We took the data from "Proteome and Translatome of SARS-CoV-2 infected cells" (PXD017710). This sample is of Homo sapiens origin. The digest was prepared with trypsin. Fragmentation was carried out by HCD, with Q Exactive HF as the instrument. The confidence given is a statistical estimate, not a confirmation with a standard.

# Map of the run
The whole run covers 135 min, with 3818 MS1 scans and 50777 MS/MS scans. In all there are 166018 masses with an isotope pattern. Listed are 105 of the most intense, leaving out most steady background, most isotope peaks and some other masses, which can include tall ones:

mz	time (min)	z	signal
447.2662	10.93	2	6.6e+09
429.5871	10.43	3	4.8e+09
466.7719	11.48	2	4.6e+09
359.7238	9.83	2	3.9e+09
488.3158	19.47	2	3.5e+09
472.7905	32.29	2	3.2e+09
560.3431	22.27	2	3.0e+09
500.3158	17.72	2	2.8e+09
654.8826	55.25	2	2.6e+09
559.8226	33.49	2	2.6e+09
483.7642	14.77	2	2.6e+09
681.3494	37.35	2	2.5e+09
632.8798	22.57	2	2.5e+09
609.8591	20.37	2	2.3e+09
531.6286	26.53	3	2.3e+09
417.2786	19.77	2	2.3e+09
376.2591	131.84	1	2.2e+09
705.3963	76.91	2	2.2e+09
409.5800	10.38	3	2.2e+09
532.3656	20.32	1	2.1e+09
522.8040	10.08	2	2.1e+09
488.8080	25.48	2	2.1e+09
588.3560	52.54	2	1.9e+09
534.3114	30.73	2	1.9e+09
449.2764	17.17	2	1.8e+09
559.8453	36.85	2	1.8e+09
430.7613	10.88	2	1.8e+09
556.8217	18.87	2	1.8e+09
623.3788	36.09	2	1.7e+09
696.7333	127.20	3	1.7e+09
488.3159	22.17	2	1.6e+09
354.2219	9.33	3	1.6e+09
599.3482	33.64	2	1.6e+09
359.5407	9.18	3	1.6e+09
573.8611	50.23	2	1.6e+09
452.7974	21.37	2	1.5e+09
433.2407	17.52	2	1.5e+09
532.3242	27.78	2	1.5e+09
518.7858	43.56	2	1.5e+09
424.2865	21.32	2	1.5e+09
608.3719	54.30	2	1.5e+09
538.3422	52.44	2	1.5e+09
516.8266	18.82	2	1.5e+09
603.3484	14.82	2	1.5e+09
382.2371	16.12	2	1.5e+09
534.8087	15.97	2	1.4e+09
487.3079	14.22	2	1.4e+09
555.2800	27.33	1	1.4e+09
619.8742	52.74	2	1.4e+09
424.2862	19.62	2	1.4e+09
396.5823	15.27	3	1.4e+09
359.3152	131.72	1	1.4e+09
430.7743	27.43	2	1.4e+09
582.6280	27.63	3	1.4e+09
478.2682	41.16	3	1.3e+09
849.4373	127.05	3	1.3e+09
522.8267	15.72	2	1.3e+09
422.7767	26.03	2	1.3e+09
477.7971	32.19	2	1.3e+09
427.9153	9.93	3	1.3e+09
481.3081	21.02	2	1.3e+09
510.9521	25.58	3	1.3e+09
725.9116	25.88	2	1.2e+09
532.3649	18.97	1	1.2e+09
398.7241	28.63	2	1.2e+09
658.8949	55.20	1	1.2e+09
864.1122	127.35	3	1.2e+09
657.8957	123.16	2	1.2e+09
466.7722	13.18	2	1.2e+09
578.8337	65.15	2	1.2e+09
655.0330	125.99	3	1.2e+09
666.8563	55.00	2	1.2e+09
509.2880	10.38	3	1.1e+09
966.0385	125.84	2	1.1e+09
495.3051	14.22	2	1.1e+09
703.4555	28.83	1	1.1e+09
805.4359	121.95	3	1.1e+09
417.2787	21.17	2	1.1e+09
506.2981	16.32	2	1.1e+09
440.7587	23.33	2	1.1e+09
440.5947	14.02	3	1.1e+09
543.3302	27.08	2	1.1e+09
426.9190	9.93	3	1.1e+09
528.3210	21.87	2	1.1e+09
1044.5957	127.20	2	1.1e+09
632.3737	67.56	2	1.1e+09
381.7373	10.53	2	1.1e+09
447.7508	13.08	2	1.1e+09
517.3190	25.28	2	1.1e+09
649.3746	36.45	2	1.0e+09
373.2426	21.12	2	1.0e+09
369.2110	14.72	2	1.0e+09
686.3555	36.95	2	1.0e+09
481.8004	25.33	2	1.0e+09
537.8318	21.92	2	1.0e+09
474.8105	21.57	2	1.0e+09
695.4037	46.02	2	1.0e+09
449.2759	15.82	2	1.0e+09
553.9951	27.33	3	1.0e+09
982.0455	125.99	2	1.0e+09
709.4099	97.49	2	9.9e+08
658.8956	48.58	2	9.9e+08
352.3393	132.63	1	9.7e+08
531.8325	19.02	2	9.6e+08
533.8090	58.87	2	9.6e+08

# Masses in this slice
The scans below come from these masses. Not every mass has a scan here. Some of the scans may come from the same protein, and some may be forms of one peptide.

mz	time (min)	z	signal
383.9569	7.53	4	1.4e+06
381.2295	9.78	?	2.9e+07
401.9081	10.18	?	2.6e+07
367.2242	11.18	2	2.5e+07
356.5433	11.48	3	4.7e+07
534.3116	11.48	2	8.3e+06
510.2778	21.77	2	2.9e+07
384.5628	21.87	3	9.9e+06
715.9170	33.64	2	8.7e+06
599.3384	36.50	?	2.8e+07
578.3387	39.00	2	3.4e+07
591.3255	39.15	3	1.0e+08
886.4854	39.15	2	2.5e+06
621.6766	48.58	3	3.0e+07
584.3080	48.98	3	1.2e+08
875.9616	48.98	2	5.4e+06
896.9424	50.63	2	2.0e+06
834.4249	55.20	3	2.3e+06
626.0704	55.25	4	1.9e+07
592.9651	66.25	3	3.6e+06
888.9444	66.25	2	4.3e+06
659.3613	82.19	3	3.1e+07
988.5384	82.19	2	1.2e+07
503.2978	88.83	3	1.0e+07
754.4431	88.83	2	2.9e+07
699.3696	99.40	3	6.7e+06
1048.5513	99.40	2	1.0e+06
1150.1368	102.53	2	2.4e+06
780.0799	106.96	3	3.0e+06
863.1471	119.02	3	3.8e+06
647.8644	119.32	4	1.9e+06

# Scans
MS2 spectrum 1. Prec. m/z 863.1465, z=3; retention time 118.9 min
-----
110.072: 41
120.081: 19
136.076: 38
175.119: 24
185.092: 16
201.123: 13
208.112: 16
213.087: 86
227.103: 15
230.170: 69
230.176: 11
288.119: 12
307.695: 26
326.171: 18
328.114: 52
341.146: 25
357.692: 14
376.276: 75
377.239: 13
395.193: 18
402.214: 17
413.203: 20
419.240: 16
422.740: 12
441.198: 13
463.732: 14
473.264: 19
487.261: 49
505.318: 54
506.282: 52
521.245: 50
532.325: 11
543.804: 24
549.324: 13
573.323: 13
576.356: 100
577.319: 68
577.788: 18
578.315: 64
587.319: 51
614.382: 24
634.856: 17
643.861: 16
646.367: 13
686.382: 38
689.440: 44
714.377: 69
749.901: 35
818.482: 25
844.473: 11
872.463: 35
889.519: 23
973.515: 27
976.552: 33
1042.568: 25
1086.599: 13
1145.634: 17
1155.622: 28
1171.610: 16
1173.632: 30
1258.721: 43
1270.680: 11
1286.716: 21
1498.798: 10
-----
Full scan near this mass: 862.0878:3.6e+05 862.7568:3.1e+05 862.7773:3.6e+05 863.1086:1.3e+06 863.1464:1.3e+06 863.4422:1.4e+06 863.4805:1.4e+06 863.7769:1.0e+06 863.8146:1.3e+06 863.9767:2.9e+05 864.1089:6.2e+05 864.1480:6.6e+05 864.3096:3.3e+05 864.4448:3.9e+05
Peaks accounted for: [(185.09, "internal PD-CO"), (201.12, "internal LS"), (213.09, "internal PD"), (230.17, "cleaved tag"), (288.12, "internal SAE"), (307.70, "b3²⁺"), (326.17, "internal LPD"), (376.28, "y1"), (413.20, "internal SLPD"), (422.74, "b5²⁺"), (487.26, "b6²⁺"), (505.32, "y2"), (543.80, "b7²⁺"), (576.36, "y3"), (578.32, "b8-H2O²⁺"), (587.32, "b8²⁺"), (614.38, "b3"), (634.86, "b9-H2O²⁺"), (643.86, "b9²⁺"), (689.44, "y4"), (749.90, "b11²⁺"), (818.48, "y5"), (844.47, "b5"), (889.52, "y6"), (973.52, "b6"), (976.55, "y7"), (1086.60, "b7"), (1145.63, "a8"), (1155.62, "b8-H2O"), (1173.63, "b8"), (1258.72, "a9"), (1286.72, "b9"), (1498.80, "b11")]
Leading candidate: [+229.1629]-RLDTEELSLPDISAEIAEK[+229.1629] 0.99

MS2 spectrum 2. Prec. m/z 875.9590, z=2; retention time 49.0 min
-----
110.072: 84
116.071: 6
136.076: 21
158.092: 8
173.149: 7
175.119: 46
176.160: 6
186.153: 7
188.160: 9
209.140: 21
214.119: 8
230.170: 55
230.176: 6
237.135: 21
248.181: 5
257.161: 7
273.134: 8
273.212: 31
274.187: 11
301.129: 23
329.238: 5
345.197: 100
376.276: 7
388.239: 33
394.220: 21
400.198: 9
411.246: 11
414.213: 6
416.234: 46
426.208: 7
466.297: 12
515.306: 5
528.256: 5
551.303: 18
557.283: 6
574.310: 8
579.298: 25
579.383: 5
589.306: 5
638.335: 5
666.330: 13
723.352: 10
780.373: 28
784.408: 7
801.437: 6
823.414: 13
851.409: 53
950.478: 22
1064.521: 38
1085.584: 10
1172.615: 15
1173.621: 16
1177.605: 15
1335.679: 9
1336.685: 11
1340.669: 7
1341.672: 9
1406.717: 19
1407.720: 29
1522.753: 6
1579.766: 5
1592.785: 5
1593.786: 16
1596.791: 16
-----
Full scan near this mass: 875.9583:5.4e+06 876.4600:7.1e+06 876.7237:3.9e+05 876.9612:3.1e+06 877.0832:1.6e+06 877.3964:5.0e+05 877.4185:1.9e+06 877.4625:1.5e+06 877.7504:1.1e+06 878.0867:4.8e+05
Peaks accounted for: [(110.07, "immonium H"), (136.08, "immonium Y"), (158.09, "y1-NH3"), (175.12, "y1"), (209.14, "internal HV-CO"), (214.12, "internal VN"), (230.17, "cleaved tag"), (237.14, "internal HV"), (257.16, "y2-NH3"), (273.13, "internal YH-CO"), (274.19, "y2"), (301.13, "internal YH"), (345.20, "b1"), (388.24, "a2"), (394.22, "y3-NH3"), (400.20, "internal YHV"), (411.25, "y3"), (414.21, "internal LYH"), (416.23, "b2"), (528.26, "internal NLYH"), (551.30, "a3"), (557.28, "y4-NH3"), (574.31, "y4"), (579.30, "b3"), (638.34, "a4"), (666.33, "b4"), (723.35, "b5"), (780.37, "b6"), (784.41, "y6-NH3"), (801.44, "y6"), (823.41, "a7"), (851.41, "b7"), (950.48, "b8"), (1064.52, "b9"), (1085.58, "y10"), (1172.62, "y11"), (1173.62, "y11+i"), (1177.61, "b10"), (1335.68, "y12"), (1336.69, "y12+i"), (1340.67, "b11"), (1341.67, "b11+i"), (1406.72, "y13"), (1407.72, "y13+i")]
Leading candidate: [+229.1629]-DAYSGGAVNLYHVR 0.99

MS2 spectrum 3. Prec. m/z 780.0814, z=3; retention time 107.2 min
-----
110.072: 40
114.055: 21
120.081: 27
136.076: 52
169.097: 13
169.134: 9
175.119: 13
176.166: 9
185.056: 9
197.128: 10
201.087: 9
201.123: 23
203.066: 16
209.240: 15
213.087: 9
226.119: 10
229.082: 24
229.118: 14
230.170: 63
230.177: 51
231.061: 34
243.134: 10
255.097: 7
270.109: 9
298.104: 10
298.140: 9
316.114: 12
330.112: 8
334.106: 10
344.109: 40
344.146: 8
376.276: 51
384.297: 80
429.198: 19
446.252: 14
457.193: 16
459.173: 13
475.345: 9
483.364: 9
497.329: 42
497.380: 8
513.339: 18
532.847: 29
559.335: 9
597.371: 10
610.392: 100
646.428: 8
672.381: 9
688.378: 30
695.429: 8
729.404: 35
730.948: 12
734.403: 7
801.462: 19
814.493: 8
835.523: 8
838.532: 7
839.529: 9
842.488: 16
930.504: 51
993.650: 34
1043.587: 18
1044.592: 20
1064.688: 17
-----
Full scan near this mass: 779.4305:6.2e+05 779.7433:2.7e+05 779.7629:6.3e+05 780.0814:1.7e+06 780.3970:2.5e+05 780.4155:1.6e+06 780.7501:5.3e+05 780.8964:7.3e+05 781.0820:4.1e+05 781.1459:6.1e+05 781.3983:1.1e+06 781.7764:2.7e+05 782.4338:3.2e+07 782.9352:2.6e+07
Peaks accounted for: [(114.06, "b1"), (136.08, "immonium Y"), (201.09, "a2"), (229.08, "b2"), (230.17, "cleaved tag"), (298.14, "internal EAP"), (316.11, "a3"), (344.11, "b3"), (344.15, "internal DDI"), (376.28, "y1"), (429.20, "a4"), (457.19, "b4"), (459.17, "internal DDID"), (497.33, "y4²⁺"), (532.85, "y5²⁺"), (597.37, "y6²⁺"), (993.65, "y4"), (1064.69, "y5")]
Leading candidate: [+42.0106]-ADDIDIEAM[+15.9949]LEAPYK[+229.1629]K[+229.1629] 0.99

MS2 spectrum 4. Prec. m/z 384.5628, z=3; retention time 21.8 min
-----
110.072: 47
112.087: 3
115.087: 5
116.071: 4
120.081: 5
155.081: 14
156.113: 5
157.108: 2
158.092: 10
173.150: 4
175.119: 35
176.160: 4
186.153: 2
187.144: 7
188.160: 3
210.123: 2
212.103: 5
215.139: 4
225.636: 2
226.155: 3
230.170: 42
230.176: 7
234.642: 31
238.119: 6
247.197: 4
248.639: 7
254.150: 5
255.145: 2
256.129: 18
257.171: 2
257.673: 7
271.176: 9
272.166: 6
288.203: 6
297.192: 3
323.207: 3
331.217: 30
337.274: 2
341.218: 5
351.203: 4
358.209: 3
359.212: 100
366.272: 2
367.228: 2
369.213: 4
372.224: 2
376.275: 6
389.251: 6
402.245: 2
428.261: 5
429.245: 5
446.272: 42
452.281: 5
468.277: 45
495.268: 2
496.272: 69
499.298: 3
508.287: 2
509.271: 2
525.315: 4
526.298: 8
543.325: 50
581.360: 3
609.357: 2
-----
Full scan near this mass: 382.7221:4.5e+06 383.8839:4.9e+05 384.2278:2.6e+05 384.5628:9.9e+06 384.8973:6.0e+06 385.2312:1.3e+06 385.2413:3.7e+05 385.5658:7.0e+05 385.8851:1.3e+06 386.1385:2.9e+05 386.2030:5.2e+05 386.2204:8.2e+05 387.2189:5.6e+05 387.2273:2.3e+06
Peaks accounted for: [(110.07, "immonium H"), (112.09, "immonium R-NH3"), (155.08, "internal PG"), (157.11, "y1-H2O"), (158.09, "y1-NH3"), (175.12, "y1"), (187.14, "internal TL-CO"), (215.14, "internal TL"), (230.17, "cleaved tag"), (238.12, "internal PGT-H2O"), (248.64, "b2²⁺"), (256.13, "internal PGT"), (271.18, "y2-NH3"), (272.17, "y5²⁺"), (288.20, "y2"), (331.22, "a1"), (359.21, "b1"), (369.21, "internal IPGT"), (372.22, "y3-NH3"), (389.25, "y3"), (428.26, "y4-H2O"), (429.25, "y4-NH3"), (446.27, "y4"), (468.28, "a2"), (496.27, "b2"), (525.32, "y5-H2O"), (526.30, "y5-NH3"), (543.33, "y5"), (581.36, "a3"), (609.36, "b3")]
Leading candidate: [+229.1629]-EHIPGTLR 0.99

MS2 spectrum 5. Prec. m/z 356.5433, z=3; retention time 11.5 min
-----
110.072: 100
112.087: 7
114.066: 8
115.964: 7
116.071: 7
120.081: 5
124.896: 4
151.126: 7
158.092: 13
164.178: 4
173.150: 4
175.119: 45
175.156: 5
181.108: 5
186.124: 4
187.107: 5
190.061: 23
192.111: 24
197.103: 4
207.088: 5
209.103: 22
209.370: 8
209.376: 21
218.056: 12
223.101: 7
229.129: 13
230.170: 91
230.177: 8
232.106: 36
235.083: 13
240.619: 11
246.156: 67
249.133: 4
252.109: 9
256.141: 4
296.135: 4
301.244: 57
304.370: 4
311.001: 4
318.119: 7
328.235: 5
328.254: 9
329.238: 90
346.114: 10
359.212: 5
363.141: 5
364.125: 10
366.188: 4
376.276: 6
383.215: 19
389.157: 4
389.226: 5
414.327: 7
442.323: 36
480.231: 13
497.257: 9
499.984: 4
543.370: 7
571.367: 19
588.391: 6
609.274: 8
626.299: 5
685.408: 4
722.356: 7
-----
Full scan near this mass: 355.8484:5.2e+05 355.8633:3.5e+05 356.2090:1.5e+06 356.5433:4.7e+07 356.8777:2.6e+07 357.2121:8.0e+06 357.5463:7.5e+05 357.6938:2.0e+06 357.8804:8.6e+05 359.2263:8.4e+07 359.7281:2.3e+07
Peaks accounted for: [(110.07, "immonium H"), (112.09, "immonium R-NH3"), (158.09, "y1-NH3"), (175.12, "y1"), (181.11, "internal HA-CO"), (192.11, "y3²⁺"), (209.10, "internal HA"), (229.13, "y2-NH3"), (230.17, "cleaved tag"), (240.62, "y4-NH3²⁺"), (246.16, "y2"), (249.13, "y4²⁺"), (252.11, "internal NH"), (301.24, "a1"), (329.24, "b1"), (366.19, "y3-NH3"), (383.22, "y3"), (414.33, "a2"), (442.32, "b2"), (480.23, "y4-NH3"), (497.26, "y4"), (543.37, "a3"), (571.37, "b3"), (609.27, "y5-NH3"), (626.30, "y5"), (685.41, "b4"), (722.36, "y6-NH3")]
Leading candidate: [+229.1629]-VLENHAR 0.99

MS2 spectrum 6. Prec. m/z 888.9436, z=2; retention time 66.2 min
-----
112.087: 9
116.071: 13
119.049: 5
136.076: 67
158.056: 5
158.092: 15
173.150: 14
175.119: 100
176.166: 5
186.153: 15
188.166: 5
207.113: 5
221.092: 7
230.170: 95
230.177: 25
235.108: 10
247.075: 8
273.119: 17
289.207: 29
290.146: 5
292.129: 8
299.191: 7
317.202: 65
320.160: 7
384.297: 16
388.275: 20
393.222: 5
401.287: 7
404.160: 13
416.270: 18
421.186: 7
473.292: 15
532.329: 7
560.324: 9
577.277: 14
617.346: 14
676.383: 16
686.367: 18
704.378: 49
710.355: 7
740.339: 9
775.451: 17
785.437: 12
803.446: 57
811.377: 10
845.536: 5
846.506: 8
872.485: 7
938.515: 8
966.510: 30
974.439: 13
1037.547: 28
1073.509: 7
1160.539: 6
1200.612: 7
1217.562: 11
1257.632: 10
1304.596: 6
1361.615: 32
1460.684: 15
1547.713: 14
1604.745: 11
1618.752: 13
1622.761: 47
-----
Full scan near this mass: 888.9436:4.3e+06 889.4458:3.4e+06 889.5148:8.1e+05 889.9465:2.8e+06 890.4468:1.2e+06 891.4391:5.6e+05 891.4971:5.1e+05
Peaks accounted for: [(112.09, "immonium R-NH3"), (136.08, "immonium Y"), (158.09, "y1-NH3"), (175.12, "y1"), (207.11, "internal YA-CO"), (221.09, "internal YG"), (230.17, "cleaved tag"), (235.11, "internal YA"), (247.08, "internal MD"), (273.12, "y2-NH3"), (289.21, "a1"), (290.15, "y2"), (292.13, "internal AYG"), (317.20, "b1"), (320.16, "internal YGV"), (388.28, "a2"), (404.16, "y3-NH3"), (416.27, "b2"), (421.19, "y3"), (473.29, "b3"), (532.33, "a4"), (560.32, "b4"), (577.28, "y5"), (617.35, "b5"), (676.38, "a6"), (686.37, "b6-H2O"), (704.38, "b6"), (740.34, "y6"), (775.45, "a7"), (785.44, "b7-H2O"), (803.45, "b7"), (811.38, "y7"), (938.52, "a8"), (966.51, "b8"), (974.44, "y8"), (1037.55, "b9"), (1073.51, "y9"), (1160.54, "y10"), (1200.61, "b10"), (1217.56, "y11"), (1257.63, "b11"), (1304.60, "y12"), (1361.62, "y13"), (1460.68, "y14")]
Leading candidate: [+229.1629]-SVGSGSVYAYGVMDR 0.99

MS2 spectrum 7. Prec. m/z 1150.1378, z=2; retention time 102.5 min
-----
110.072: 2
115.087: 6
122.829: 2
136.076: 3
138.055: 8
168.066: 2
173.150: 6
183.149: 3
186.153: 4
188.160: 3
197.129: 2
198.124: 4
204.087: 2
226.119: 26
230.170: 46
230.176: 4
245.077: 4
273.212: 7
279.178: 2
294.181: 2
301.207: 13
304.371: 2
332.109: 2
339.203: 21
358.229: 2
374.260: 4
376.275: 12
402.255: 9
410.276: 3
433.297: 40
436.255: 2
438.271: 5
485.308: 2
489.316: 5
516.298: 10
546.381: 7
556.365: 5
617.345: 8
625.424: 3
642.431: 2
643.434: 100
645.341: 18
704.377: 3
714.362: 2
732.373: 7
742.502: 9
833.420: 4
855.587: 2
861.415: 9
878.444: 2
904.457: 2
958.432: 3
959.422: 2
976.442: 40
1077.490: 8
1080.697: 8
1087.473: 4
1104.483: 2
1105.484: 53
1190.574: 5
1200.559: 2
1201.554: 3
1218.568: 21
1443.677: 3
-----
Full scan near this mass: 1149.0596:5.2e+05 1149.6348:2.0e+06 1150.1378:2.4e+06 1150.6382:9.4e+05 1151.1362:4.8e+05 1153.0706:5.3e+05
Peaks accounted for: no ion series assigned
Leading candidate: unidentified

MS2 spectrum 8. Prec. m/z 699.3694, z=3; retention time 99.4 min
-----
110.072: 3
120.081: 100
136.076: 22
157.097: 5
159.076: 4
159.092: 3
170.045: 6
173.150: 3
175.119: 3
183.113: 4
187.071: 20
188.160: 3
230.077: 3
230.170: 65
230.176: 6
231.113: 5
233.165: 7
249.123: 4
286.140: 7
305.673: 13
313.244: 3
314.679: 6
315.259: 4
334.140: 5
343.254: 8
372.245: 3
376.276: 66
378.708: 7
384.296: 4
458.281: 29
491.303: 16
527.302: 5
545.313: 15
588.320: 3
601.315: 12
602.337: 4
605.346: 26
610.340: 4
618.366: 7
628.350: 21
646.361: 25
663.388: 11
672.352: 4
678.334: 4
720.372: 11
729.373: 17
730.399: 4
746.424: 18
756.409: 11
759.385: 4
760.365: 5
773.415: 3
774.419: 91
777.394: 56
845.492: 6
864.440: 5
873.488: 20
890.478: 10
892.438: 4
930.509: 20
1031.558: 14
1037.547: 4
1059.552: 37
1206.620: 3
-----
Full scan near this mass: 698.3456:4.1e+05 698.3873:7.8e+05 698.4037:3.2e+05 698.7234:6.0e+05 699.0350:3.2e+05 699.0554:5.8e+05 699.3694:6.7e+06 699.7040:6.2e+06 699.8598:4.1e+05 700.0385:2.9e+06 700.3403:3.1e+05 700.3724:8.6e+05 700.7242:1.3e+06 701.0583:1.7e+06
Peaks accounted for: [(120.08, "immonium F"), (157.10, "internal VG"), (159.08, "internal GE-CO"), (187.07, "internal GE"), (230.08, "internal DN"), (230.17, "cleaved tag"), (286.14, "internal VGE"), (315.26, "a1"), (334.14, "internal GEF"), (343.25, "b1"), (376.28, "y1"), (458.28, "b2"), (491.30, "y2"), (527.30, "b3-H2O"), (545.31, "b3"), (588.32, "y3-NH3"), (605.35, "y3"), (618.37, "a4"), (628.35, "b4-H2O"), (646.36, "b4"), (720.37, "y4"), (746.42, "a5"), (756.41, "b5-H2O"), (759.39, "y5-H2O"), (760.37, "y5-NH3"), (774.42, "b5"), (777.39, "y5"), (845.49, "a6"), (873.49, "b6"), (890.48, "y6"), (930.51, "b7"), (1031.56, "a8"), (1037.55, "y7"), (1059.55, "b8"), (1206.62, "b9")]
Leading candidate: [+229.1629]-LDSTQVGEFLGDNDK[+229.1629] 0.99

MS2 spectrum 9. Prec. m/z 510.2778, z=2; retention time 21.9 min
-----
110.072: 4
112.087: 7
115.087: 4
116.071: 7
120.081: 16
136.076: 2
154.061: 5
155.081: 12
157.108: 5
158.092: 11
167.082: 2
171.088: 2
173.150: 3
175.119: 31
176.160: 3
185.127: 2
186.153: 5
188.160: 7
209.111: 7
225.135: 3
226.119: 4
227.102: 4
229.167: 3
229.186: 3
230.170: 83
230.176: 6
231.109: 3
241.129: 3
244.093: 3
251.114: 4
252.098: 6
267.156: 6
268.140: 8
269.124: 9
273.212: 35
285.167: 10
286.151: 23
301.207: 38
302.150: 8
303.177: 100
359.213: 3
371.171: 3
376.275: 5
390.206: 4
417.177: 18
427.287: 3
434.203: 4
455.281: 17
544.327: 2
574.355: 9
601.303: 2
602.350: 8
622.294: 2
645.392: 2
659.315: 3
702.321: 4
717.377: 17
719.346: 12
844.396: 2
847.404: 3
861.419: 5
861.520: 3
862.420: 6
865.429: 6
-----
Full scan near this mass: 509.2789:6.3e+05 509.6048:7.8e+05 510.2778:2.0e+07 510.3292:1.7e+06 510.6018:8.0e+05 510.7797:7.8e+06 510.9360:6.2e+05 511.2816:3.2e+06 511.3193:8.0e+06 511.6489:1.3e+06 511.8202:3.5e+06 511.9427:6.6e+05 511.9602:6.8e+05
Peaks accounted for: [(112.09, "immonium R-NH3"), (120.08, "immonium F"), (155.08, "internal PG"), (157.11, "y1-H2O"), (158.09, "y1-NH3"), (175.12, "y1"), (230.17, "cleaved tag"), (244.09, "internal DQ"), (273.21, "a1"), (285.17, "y2-H2O"), (286.15, "y2-NH3"), (301.21, "b1"), (302.15, "internal PGF"), (303.18, "y2"), (417.18, "internal PGFD"), (427.29, "a3"), (455.28, "b3"), (574.36, "a4"), (602.35, "b4"), (622.29, "y5"), (702.32, "y6-NH3"), (717.38, "b5"), (719.35, "y6")]
Leading candidate: [+229.1629]-APGFDQR 0.99

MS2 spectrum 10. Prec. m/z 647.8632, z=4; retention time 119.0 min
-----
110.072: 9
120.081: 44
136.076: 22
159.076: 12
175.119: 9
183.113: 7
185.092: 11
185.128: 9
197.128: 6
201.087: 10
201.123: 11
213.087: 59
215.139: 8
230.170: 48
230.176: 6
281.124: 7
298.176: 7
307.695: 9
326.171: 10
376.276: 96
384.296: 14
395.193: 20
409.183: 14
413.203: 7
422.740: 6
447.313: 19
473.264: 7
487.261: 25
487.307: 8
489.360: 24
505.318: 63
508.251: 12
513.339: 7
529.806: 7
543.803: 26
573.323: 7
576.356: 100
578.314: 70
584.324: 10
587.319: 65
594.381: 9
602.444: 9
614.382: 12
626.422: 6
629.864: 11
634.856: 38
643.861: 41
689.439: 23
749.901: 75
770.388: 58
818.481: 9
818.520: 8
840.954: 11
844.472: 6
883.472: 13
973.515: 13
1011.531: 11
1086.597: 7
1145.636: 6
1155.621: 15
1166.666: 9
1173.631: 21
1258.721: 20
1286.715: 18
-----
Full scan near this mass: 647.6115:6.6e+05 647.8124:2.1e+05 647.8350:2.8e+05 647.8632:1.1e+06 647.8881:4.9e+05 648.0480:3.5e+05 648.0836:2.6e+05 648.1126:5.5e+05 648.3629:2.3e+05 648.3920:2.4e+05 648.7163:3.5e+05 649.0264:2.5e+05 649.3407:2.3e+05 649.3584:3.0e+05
Peaks accounted for: [(159.08, "internal SA"), (183.11, "internal LS-H2O"), (185.09, "internal PD-CO"), (185.13, "internal IA"), (201.09, "internal AE"), (201.12, "internal LS"), (213.09, "internal PD"), (230.17, "cleaved tag"), (298.18, "internal SLP"), (307.70, "b3²⁺"), (326.17, "internal LPD"), (376.28, "y1"), (413.20, "internal SLPD"), (422.74, "b5²⁺"), (487.26, "b6²⁺"), (487.31, "y2-H2O"), (505.32, "y2"), (543.80, "b7²⁺"), (576.36, "y3"), (578.31, "b8-H2O²⁺"), (587.32, "b8²⁺"), (614.38, "b3"), (634.86, "b9-H2O²⁺"), (643.86, "b9²⁺"), (689.44, "y4"), (749.90, "b11²⁺"), (818.48, "y5"), (840.95, "b13-H2O²⁺"), (844.47, "b5"), (973.52, "b6"), (1086.60, "b7"), (1145.64, "a8"), (1155.62, "b8-H2O"), (1173.63, "b8"), (1258.72, "a9"), (1286.72, "b9")]
Leading candidate: [+229.1629]-RLDTEELSLPDISAEIAEK[+229.1629] isolated at M+1 0.99

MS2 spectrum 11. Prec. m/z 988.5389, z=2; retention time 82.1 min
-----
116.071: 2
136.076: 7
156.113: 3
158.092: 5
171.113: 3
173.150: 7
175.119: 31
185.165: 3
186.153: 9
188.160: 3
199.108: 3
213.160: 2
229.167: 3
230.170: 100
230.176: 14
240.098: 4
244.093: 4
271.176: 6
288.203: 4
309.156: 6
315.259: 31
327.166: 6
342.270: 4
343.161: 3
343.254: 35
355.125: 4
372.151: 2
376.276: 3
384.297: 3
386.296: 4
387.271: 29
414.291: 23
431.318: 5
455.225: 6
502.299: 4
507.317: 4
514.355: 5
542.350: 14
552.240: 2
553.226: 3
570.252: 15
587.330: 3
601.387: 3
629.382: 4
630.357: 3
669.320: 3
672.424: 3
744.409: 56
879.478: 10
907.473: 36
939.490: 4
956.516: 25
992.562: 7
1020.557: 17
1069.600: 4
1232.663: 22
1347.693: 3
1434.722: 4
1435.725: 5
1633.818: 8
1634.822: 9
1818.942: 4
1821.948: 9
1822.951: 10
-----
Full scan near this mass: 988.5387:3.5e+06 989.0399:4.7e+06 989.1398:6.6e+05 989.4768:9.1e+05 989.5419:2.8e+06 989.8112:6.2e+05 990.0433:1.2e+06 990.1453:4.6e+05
Peaks accounted for: [(136.08, "immonium Y"), (158.09, "y1-NH3"), (171.11, "internal PT-CO"), (175.12, "y1"), (185.17, "internal VL-CO"), (199.11, "internal PT"), (213.16, "internal VL"), (230.17, "cleaved tag"), (244.09, "internal QD"), (271.18, "y2-NH3"), (288.20, "y2"), (309.16, "internal PTQ-H2O"), (315.26, "a1"), (327.17, "internal PTQ"), (343.16, "internal QDV"), (343.25, "b1"), (372.15, "internal QQD"), (386.30, "a2"), (387.27, "y3"), (414.29, "b2"), (455.23, "internal PTQQ"), (502.30, "y4"), (514.36, "a3"), (542.35, "b3"), (570.25, "internal PTQQD"), (601.39, "a4"), (629.38, "b4"), (630.36, "y5"), (669.32, "internal PTQQDV"), (744.41, "b5"), (879.48, "a6"), (907.47, "b6"), (939.49, "y8-NH3"), (956.52, "y8"), (992.56, "a7"), (1020.56, "b7"), (1069.60, "y9"), (1232.66, "y10"), (1347.69, "y11"), (1434.72, "y12"), (1435.73, "y12+i"), (1633.82, "y14"), (1634.82, "y14+i")]
Leading candidate: [+229.1629]-IAQSDYIPTQQDVLR 0.99

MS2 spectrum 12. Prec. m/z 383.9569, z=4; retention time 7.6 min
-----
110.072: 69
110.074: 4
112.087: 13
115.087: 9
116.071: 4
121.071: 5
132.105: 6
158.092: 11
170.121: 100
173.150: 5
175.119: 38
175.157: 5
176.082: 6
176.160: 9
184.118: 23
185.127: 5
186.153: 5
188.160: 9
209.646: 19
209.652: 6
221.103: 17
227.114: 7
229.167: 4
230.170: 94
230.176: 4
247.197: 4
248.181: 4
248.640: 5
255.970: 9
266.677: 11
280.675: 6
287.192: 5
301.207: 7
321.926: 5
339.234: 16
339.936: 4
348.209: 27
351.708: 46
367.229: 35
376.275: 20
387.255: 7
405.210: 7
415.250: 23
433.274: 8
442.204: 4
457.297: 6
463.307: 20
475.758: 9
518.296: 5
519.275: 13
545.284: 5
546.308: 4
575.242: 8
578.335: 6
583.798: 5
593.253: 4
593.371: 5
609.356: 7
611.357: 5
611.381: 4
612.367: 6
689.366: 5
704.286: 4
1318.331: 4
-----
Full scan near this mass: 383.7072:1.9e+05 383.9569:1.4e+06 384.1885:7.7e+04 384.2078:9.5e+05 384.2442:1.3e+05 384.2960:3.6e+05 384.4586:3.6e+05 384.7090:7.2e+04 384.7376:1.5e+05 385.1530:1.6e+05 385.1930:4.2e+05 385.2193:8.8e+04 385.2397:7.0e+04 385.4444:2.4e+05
Peaks accounted for: [(110.07, "immonium H"), (112.09, "immonium R-NH3"), (184.12, "b1²⁺"), (230.17, "cleaved tag"), (248.64, "b2²⁺"), (339.23, "a1"), (367.23, "b1"), (376.28, "y1"), (405.21, "b5-NH3²⁺"), (463.31, "y2"), (475.76, "y6²⁺"), (519.28, "y7²⁺"), (578.34, "y3"), (583.80, "y8²⁺"), (689.37, "y4-H2O")]
Leading candidate: [+229.1629]-HESSREDSK[+229.1629] 0.99

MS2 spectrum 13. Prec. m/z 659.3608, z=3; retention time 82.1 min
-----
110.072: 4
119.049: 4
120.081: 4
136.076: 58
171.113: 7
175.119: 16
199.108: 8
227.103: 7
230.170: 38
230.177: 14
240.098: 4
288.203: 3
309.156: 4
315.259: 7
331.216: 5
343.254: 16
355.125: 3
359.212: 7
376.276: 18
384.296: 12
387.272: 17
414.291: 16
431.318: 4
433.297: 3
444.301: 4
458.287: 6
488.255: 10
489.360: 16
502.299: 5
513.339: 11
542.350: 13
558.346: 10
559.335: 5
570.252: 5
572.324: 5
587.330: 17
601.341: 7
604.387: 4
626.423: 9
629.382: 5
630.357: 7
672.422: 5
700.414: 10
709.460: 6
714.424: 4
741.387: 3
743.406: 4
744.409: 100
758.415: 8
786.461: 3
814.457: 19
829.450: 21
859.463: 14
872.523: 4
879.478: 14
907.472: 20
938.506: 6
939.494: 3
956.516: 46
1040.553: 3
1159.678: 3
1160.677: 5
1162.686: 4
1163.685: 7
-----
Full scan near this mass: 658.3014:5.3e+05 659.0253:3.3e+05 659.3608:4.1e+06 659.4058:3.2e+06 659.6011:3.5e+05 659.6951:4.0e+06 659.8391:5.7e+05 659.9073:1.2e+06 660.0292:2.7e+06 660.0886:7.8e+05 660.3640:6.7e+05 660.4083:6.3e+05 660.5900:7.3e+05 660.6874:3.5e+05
The same neutral mass as scan 11, in a different charge state and at about the same time. Recurring here: scan 11's b5, b6, y1, y2, y3, y4, y5 and y8.
Peaks accounted for: [(136.08, "immonium Y"), (171.11, "internal PT-CO"), (175.12, "y1"), (199.11, "internal PT"), (230.17, "cleaved tag"), (288.20, "y2"), (315.26, "a1"), (343.25, "b1"), (387.27, "y3"), (414.29, "b2"), (502.30, "y4"), (542.35, "b3"), (570.25, "internal PTQQD"), (629.38, "b4"), (630.36, "y5"), (741.39, "y6-NH3"), (744.41, "b5"), (758.42, "y6"), (859.46, "y7"), (879.48, "a6"), (907.47, "b6"), (938.51, "y8-H2O"), (939.49, "y8-NH3"), (956.52, "y8")]
Leading candidate: [+229.1629]-IAQSDYIPTQQDVLR 0.99

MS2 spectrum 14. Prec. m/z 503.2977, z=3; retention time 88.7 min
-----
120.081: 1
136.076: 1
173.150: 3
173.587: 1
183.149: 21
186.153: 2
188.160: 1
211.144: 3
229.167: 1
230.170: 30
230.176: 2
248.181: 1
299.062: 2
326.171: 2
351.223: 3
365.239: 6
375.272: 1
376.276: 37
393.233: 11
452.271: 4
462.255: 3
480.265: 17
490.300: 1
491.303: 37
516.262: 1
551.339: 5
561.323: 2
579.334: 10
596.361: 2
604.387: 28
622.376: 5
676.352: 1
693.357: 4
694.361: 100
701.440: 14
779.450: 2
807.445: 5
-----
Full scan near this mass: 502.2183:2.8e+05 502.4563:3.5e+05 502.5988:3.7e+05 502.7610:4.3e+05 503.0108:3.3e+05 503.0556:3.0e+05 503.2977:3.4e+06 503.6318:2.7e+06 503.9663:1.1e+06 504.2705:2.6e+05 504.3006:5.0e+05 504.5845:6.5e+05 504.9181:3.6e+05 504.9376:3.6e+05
Peaks accounted for: [(136.08, "immonium Y"), (183.15, "internal IP-CO"), (211.14, "internal IP"), (230.17, "cleaved tag"), (326.17, "internal DIP"), (351.22, "y4²⁺"), (365.24, "a1"), (376.28, "y1"), (393.23, "b1"), (452.27, "a2"), (462.26, "b2-H2O"), (480.27, "b2"), (491.30, "y2"), (551.34, "a3"), (561.32, "b3-H2O"), (579.33, "b3"), (604.39, "y3"), (676.35, "b4-H2O"), (694.36, "b4"), (701.44, "y4"), (779.45, "a5"), (807.45, "b5")]
Leading candidate: [+229.1629]-YSVDIPLDK[+229.1629] 0.99

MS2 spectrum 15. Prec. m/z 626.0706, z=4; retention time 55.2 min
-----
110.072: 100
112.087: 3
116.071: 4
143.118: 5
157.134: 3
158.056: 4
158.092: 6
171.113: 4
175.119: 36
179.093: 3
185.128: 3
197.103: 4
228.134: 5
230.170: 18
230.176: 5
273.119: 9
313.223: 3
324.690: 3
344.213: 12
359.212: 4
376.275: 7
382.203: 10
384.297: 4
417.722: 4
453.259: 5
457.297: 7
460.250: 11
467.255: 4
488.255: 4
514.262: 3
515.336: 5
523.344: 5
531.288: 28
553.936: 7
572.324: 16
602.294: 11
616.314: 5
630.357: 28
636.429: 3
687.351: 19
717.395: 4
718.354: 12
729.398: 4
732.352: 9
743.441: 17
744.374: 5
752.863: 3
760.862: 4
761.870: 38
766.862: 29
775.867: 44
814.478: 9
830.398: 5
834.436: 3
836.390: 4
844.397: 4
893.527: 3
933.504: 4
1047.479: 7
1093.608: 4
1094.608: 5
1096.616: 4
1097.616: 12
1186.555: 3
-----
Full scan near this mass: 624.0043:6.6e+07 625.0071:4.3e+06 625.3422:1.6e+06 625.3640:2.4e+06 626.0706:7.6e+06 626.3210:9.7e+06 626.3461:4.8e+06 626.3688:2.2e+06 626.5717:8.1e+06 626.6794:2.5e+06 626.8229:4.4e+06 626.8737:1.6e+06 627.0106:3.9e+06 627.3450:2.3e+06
Peaks accounted for: [(110.07, "immonium H"), (112.09, "immonium R-NH3"), (143.12, "internal VA-CO"), (157.13, "internal AL-CO"), (158.09, "y1-NH3"), (171.11, "internal VA"), (175.12, "y1"), (185.13, "internal AL"), (228.13, "internal VAG"), (230.17, "cleaved tag"), (273.12, "y2-NH3"), (344.21, "b1"), (457.30, "b2"), (460.25, "y4"), (514.26, "y5-NH3"), (531.29, "y5"), (572.32, "b3"), (602.29, "b9²⁺"), (630.36, "y6"), (687.35, "b4"), (732.35, "b11²⁺"), (743.44, "y7"), (744.37, "b5"), (766.86, "b12-H2O²⁺"), (775.87, "b12²⁺"), (814.48, "y8"), (844.40, "b13²⁺"), (1047.48, "b8"), (1186.56, "b9-NH3")]
Leading candidate: [+229.1629]-NIDDGTSDRPYSHALVAGIDR 0.99

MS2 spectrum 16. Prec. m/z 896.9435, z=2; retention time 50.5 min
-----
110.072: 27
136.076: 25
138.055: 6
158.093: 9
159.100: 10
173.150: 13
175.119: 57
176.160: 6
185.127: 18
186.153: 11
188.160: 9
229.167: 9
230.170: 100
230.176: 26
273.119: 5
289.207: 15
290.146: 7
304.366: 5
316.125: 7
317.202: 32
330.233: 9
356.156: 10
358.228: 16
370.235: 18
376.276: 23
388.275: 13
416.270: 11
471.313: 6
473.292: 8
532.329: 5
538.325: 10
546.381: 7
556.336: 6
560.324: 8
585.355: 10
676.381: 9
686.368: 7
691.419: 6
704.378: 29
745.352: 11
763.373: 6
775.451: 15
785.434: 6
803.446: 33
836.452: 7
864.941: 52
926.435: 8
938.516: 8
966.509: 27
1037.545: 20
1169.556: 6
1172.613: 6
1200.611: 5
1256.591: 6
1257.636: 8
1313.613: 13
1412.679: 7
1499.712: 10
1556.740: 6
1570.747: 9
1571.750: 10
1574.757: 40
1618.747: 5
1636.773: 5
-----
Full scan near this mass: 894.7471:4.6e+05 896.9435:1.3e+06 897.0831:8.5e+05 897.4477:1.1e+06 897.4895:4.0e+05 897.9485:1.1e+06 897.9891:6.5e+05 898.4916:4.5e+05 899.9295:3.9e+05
Relative to scan 6, the neutral mass is about 16.00 Da heavier. Recurring here: that scan's b6, b7, b8, b9, b10, b11, y1 and y2.
Peaks accounted for: [(136.08, "immonium Y"), (158.09, "y1-NH3"), (175.12, "y1"), (230.17, "cleaved tag"), (273.12, "y2-NH3"), (289.21, "a1"), (290.15, "y2"), (317.20, "b1"), (388.28, "a2"), (416.27, "b2"), (473.29, "b3"), (532.33, "a4"), (560.32, "b4"), (676.38, "a6"), (686.37, "b6-H2O"), (704.38, "b6"), (763.37, "y7-CH4SO"), (775.45, "a7"), (785.43, "b7-H2O"), (803.45, "b7"), (864.94, "precursor-CH4SO²⁺"), (926.44, "y8-CH4SO"), (938.52, "a8"), (966.51, "b8"), (1037.55, "b9"), (1169.56, "y11-CH4SO"), (1172.61, "a10"), (1200.61, "b10"), (1256.59, "y12-CH4SO"), (1257.64, "b11"), (1313.61, "y13-CH4SO"), (1412.68, "y14-CH4SO"), (1618.75, "b14")]
Leading candidate: [+229.1629]-SVGSGSVYAYGVM[+15.9949]DR 0.99

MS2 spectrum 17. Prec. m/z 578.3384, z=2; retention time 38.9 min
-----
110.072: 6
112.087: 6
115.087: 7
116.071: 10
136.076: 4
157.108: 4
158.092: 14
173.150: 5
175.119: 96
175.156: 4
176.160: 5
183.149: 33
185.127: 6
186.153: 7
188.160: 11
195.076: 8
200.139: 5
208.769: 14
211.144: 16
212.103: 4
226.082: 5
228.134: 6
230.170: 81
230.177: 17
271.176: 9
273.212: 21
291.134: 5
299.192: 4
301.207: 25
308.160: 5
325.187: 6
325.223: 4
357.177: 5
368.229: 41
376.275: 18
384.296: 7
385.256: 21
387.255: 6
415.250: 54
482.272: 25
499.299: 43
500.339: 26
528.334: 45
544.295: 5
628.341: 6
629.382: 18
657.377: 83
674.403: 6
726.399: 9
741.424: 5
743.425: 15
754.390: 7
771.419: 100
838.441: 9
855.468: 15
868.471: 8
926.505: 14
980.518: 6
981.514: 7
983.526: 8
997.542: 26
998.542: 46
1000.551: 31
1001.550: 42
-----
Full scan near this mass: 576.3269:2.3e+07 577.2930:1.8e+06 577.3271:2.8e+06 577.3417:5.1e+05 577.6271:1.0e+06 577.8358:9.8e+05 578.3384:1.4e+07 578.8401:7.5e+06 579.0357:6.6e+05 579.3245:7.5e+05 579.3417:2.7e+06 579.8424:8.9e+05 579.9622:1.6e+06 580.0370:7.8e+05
Peaks accounted for: [(112.09, "immonium R-NH3"), (157.11, "y1-H2O"), (158.09, "y1-NH3"), (175.12, "y1"), (183.15, "internal PI-CO"), (200.14, "internal NL-CO"), (211.14, "internal PI"), (212.10, "internal NP"), (228.13, "internal NL"), (230.17, "cleaved tag"), (271.18, "y2-NH3"), (273.21, "a1"), (301.21, "b1"), (325.19, "internal NPI"), (357.18, "internal NLE"), (368.23, "y3-NH3"), (385.26, "y3"), (387.26, "a2"), (415.25, "b2"), (482.27, "y4-NH3"), (499.30, "y4"), (500.34, "a3"), (528.33, "b3"), (628.34, "y5"), (629.38, "a4"), (657.38, "b4"), (741.42, "y6"), (743.43, "a5"), (754.39, "b5-NH3"), (771.42, "b5"), (838.44, "y7-NH3"), (855.47, "y7"), (868.47, "b6")]
Leading candidate: [+229.1629]-ANLENPIR 0.99

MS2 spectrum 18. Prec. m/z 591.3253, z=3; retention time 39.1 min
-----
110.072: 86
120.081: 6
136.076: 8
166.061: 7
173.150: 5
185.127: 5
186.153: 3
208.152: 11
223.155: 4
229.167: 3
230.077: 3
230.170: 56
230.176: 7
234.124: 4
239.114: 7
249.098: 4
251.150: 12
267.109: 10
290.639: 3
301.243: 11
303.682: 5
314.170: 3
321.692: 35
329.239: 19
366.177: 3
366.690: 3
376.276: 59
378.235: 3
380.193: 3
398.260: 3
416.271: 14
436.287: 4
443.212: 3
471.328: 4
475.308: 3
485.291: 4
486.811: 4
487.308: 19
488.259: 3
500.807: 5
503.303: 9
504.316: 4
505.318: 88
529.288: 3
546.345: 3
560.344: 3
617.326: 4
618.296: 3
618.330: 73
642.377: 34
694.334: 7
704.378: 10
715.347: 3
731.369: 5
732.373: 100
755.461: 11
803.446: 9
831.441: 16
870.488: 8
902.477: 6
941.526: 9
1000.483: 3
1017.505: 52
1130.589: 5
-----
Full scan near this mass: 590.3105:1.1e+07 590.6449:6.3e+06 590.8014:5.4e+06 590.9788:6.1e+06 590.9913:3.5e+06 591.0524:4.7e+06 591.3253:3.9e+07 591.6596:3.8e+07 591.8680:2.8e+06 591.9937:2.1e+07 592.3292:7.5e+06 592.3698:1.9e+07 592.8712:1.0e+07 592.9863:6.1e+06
Peaks accounted for: [(110.07, "immonium H"), (223.16, "internal LH-CO"), (230.08, "internal DN"), (230.17, "cleaved tag"), (239.11, "internal HE-CO"), (249.10, "internal HE-H2O"), (251.15, "internal LH"), (267.11, "internal HE"), (301.24, "a1"), (321.69, "y3²⁺"), (329.24, "b1"), (366.18, "internal DLH"), (376.28, "y1"), (378.24, "y4²⁺"), (380.19, "internal LHE"), (398.26, "b2-H2O"), (416.27, "b2"), (475.31, "a3"), (485.29, "b3-H2O"), (487.31, "y2-H2O"), (503.30, "b3"), (505.32, "y2"), (618.33, "b4"), (642.38, "y3"), (704.38, "a5"), (715.35, "b5-NH3"), (732.37, "b5"), (755.46, "y4"), (803.45, "a6"), (831.44, "b6"), (870.49, "y5"), (902.48, "b7"), (941.53, "y6"), (1000.48, "b8-NH3"), (1017.51, "b8"), (1130.59, "b9")]
Leading candidate: [+229.1629]-VSSDNVADLHEK[+229.1629] 0.99

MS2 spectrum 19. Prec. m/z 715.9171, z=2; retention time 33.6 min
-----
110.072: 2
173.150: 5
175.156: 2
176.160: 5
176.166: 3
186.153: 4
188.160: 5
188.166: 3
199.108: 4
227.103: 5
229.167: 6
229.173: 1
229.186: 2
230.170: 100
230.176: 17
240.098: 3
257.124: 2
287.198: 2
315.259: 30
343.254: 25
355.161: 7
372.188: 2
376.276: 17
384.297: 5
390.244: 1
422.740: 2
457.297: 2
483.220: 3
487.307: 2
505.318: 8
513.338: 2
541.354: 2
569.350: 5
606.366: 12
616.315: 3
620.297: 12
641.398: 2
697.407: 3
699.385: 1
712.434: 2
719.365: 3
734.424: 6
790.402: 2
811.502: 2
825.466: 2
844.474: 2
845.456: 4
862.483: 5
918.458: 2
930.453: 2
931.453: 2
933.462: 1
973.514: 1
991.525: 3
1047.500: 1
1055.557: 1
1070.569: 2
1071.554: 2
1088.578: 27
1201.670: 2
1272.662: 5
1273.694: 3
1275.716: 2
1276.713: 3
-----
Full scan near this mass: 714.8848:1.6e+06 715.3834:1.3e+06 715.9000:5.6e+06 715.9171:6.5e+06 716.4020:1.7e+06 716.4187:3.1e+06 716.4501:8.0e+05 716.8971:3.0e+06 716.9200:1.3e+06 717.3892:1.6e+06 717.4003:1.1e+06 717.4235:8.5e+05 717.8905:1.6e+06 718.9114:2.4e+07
Peaks accounted for: [(230.17, "cleaved tag"), (315.26, "a1"), (343.25, "b1"), (355.16, "internal PEQ"), (376.28, "y1"), (422.74, "y5-H2O²⁺"), (483.22, "internal PEQQ"), (487.31, "y2-H2O"), (505.32, "y2"), (541.35, "a3"), (569.35, "b3"), (606.37, "y3"), (697.41, "b4"), (734.42, "y4"), (825.47, "b5"), (844.47, "y5-H2O"), (845.46, "y5-NH3"), (862.48, "y5"), (973.51, "y6-H2O"), (991.53, "y6"), (1055.56, "b7"), (1070.57, "y7-H2O"), (1071.55, "y7-NH3"), (1088.58, "y7")]
Leading candidate: [+229.1629]-LPEQQTEK[+229.1629] 0.99

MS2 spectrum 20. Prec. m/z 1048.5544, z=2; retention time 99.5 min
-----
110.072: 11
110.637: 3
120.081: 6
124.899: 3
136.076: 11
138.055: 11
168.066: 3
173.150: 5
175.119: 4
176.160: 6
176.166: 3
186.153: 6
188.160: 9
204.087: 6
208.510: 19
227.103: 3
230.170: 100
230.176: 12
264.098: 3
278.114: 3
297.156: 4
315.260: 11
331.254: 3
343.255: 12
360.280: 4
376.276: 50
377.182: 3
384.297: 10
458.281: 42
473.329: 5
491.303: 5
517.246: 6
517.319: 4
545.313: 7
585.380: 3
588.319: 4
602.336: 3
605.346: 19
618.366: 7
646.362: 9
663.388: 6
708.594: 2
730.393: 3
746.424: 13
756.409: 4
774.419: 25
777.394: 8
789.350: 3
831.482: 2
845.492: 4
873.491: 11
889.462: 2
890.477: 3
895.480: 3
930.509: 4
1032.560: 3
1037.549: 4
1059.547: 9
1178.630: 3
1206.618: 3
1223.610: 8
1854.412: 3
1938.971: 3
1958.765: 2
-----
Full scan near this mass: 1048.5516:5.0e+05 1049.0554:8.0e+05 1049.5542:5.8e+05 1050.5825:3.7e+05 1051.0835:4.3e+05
Same neutral mass as scan 8, at another charge and at about the same time. Shared peaks include that scan's b8, b9, y1, y2, y3, y5, y6 and y7.
Peaks accounted for: [(120.08, "immonium F"), (230.17, "cleaved tag"), (315.26, "a1"), (343.26, "b1"), (376.28, "y1"), (458.28, "b2"), (491.30, "y2"), (517.32, "a3"), (545.31, "b3"), (588.32, "y3-NH3"), (605.35, "y3"), (618.37, "a4"), (646.36, "b4"), (746.42, "a5"), (756.41, "b5-H2O"), (774.42, "b5"), (777.39, "y5"), (845.49, "a6"), (873.49, "b6"), (890.48, "y6"), (930.51, "b7"), (1037.55, "y7"), (1059.55, "b8"), (1178.63, "a9"), (1206.62, "b9"), (1223.61, "y9")]
Leading candidate: [+229.1629]-LDSTQVGEFLGDNDK[+229.1629] 0.99

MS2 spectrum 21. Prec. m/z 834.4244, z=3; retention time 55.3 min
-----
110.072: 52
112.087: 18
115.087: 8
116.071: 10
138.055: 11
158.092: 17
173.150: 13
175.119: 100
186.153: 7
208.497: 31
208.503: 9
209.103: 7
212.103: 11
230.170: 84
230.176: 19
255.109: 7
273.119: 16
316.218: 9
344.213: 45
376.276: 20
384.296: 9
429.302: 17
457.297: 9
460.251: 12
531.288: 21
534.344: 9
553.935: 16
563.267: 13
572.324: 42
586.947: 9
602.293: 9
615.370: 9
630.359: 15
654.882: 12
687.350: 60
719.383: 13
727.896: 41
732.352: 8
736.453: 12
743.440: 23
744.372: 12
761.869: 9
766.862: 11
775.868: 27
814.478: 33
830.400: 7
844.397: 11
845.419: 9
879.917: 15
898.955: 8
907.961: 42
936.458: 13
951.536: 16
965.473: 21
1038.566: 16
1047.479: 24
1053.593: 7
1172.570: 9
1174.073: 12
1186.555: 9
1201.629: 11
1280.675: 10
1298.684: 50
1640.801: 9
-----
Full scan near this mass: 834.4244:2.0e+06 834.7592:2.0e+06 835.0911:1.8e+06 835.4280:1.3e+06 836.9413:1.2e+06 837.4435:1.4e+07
The same neutral mass as scan 15, in a different charge state and at about the same time. Shared peaks include that scan's b12²⁺, b13²⁺, y1, y4, y5, y6, y7 and y8.
Peaks accounted for: [(110.07, "immonium H"), (112.09, "immonium R-NH3"), (158.09, "y1-NH3"), (175.12, "y1"), (209.10, "internal HA"), (230.17, "cleaved tag"), (273.12, "y2-NH3"), (316.22, "a1"), (344.21, "b1"), (429.30, "a2"), (457.30, "b2"), (460.25, "y4"), (531.29, "y5"), (572.32, "b3"), (602.29, "b9²⁺"), (630.36, "y6"), (687.35, "b4"), (719.38, "y13-NH3²⁺"), (727.90, "y13²⁺"), (732.35, "b11²⁺"), (743.44, "y7"), (744.37, "b5"), (766.86, "b12-H2O²⁺"), (775.87, "b12²⁺"), (814.48, "y8"), (844.40, "b13²⁺"), (845.42, "b6"), (879.92, "b14²⁺"), (898.96, "y17-H2O²⁺"), (907.96, "y17²⁺"), (936.46, "b15²⁺"), (951.54, "y9"), (965.47, "y18²⁺"), (1038.57, "y10"), (1047.48, "b8"), (1186.56, "b9-NH3"), (1201.63, "y11"), (1280.68, "y12-H2O"), (1298.68, "y12")]
Leading candidate: [+229.1629]-NIDDGTSDRPYSHALVAGIDR 0.99

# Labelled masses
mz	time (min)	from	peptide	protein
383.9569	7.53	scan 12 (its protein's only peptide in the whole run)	[+229.1629]-HESSREDSK[+229.1629]	CIR1 (rests on one peptide)
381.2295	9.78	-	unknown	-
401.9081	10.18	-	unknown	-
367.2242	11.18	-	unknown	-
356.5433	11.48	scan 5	[+229.1629]-VLENHAR	SEC31A
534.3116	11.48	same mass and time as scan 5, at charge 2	[+229.1629]-VLENHAR	SEC31A
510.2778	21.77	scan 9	[+229.1629]-APGFDQR	FN3K
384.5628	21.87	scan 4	[+229.1629]-EHIPGTLR	PDHX
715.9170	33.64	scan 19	[+229.1629]-LPEQQTEK[+229.1629]	ARFGEF1
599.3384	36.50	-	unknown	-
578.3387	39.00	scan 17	[+229.1629]-ANLENPIR	PDHX
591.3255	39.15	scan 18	[+229.1629]-VSSDNVADLHEK[+229.1629]	PSMB5
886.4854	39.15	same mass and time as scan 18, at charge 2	[+229.1629]-VSSDNVADLHEK[+229.1629]	PSMB5
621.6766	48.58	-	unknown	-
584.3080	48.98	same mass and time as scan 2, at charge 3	[+229.1629]-DAYSGGAVNLYHVR	PSMB5
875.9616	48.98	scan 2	[+229.1629]-DAYSGGAVNLYHVR	PSMB5
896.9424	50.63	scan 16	[+229.1629]-SVGSGSVYAYGVM[+15.9949]DR	PSMB5
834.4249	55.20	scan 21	[+229.1629]-NIDDGTSDRPYSHALVAGIDR	RPL27
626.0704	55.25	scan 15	[+229.1629]-NIDDGTSDRPYSHALVAGIDR	RPL27
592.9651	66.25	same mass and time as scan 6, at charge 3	[+229.1629]-SVGSGSVYAYGVMDR	PSMB5
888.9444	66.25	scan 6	[+229.1629]-SVGSGSVYAYGVMDR	PSMB5
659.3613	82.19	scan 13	[+229.1629]-IAQSDYIPTQQDVLR	GNAI2
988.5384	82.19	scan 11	[+229.1629]-IAQSDYIPTQQDVLR	GNAI2
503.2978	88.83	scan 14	[+229.1629]-YSVDIPLDK[+229.1629]	RPL27
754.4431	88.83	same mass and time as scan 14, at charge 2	[+229.1629]-YSVDIPLDK[+229.1629]	RPL27
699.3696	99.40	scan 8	[+229.1629]-LDSTQVGEFLGDNDK[+229.1629]	ARFGEF1
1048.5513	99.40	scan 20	[+229.1629]-LDSTQVGEFLGDNDK[+229.1629]	ARFGEF1
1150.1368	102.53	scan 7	unknown	-
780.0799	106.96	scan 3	[+42.0106]-ADDIDIEAM[+15.9949]LEAPYK[+229.1629]K[+229.1629]	RBM39
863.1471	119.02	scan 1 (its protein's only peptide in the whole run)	[+229.1629]-RLDTEELSLPDISAEIAEK[+229.1629]	CHKA (rests on one peptide)
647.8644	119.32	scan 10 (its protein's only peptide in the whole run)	[+229.1629]-RLDTEELSLPDISAEIAEK[+229.1629] isolated at M+1	CHKA (rests on one peptide)

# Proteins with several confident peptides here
- Scans 2, 6, 16 and 18: 3 peptides of Proteasome subunit beta type-5 (PSMB5, P28074). These scans cover residues 186-200, 226-239 and 246-257 of its 263 residues.
- Scans 4 and 17: 2 peptides of Pyruvate dehydrogenase protein X component, mitochondrial (PDHX, O00330). These scans cover residues 174-181 and 492-499 of its 501 residues.
- Scans 8, 19 and 20: 2 peptides of Brefeldin A-inhibited guanine nucleotide-exchange protein 1 (ARFGEF1, Q9Y6D6). These scans cover residues 743-757 and 1440-1447 of its 1849 residues.
- Scans 14, 15 and 21: 2 peptides of Large ribosomal subunit protein eL27 (RPL27, P61353). These scans cover residues 28-48 and 85-93 of its 136 residues.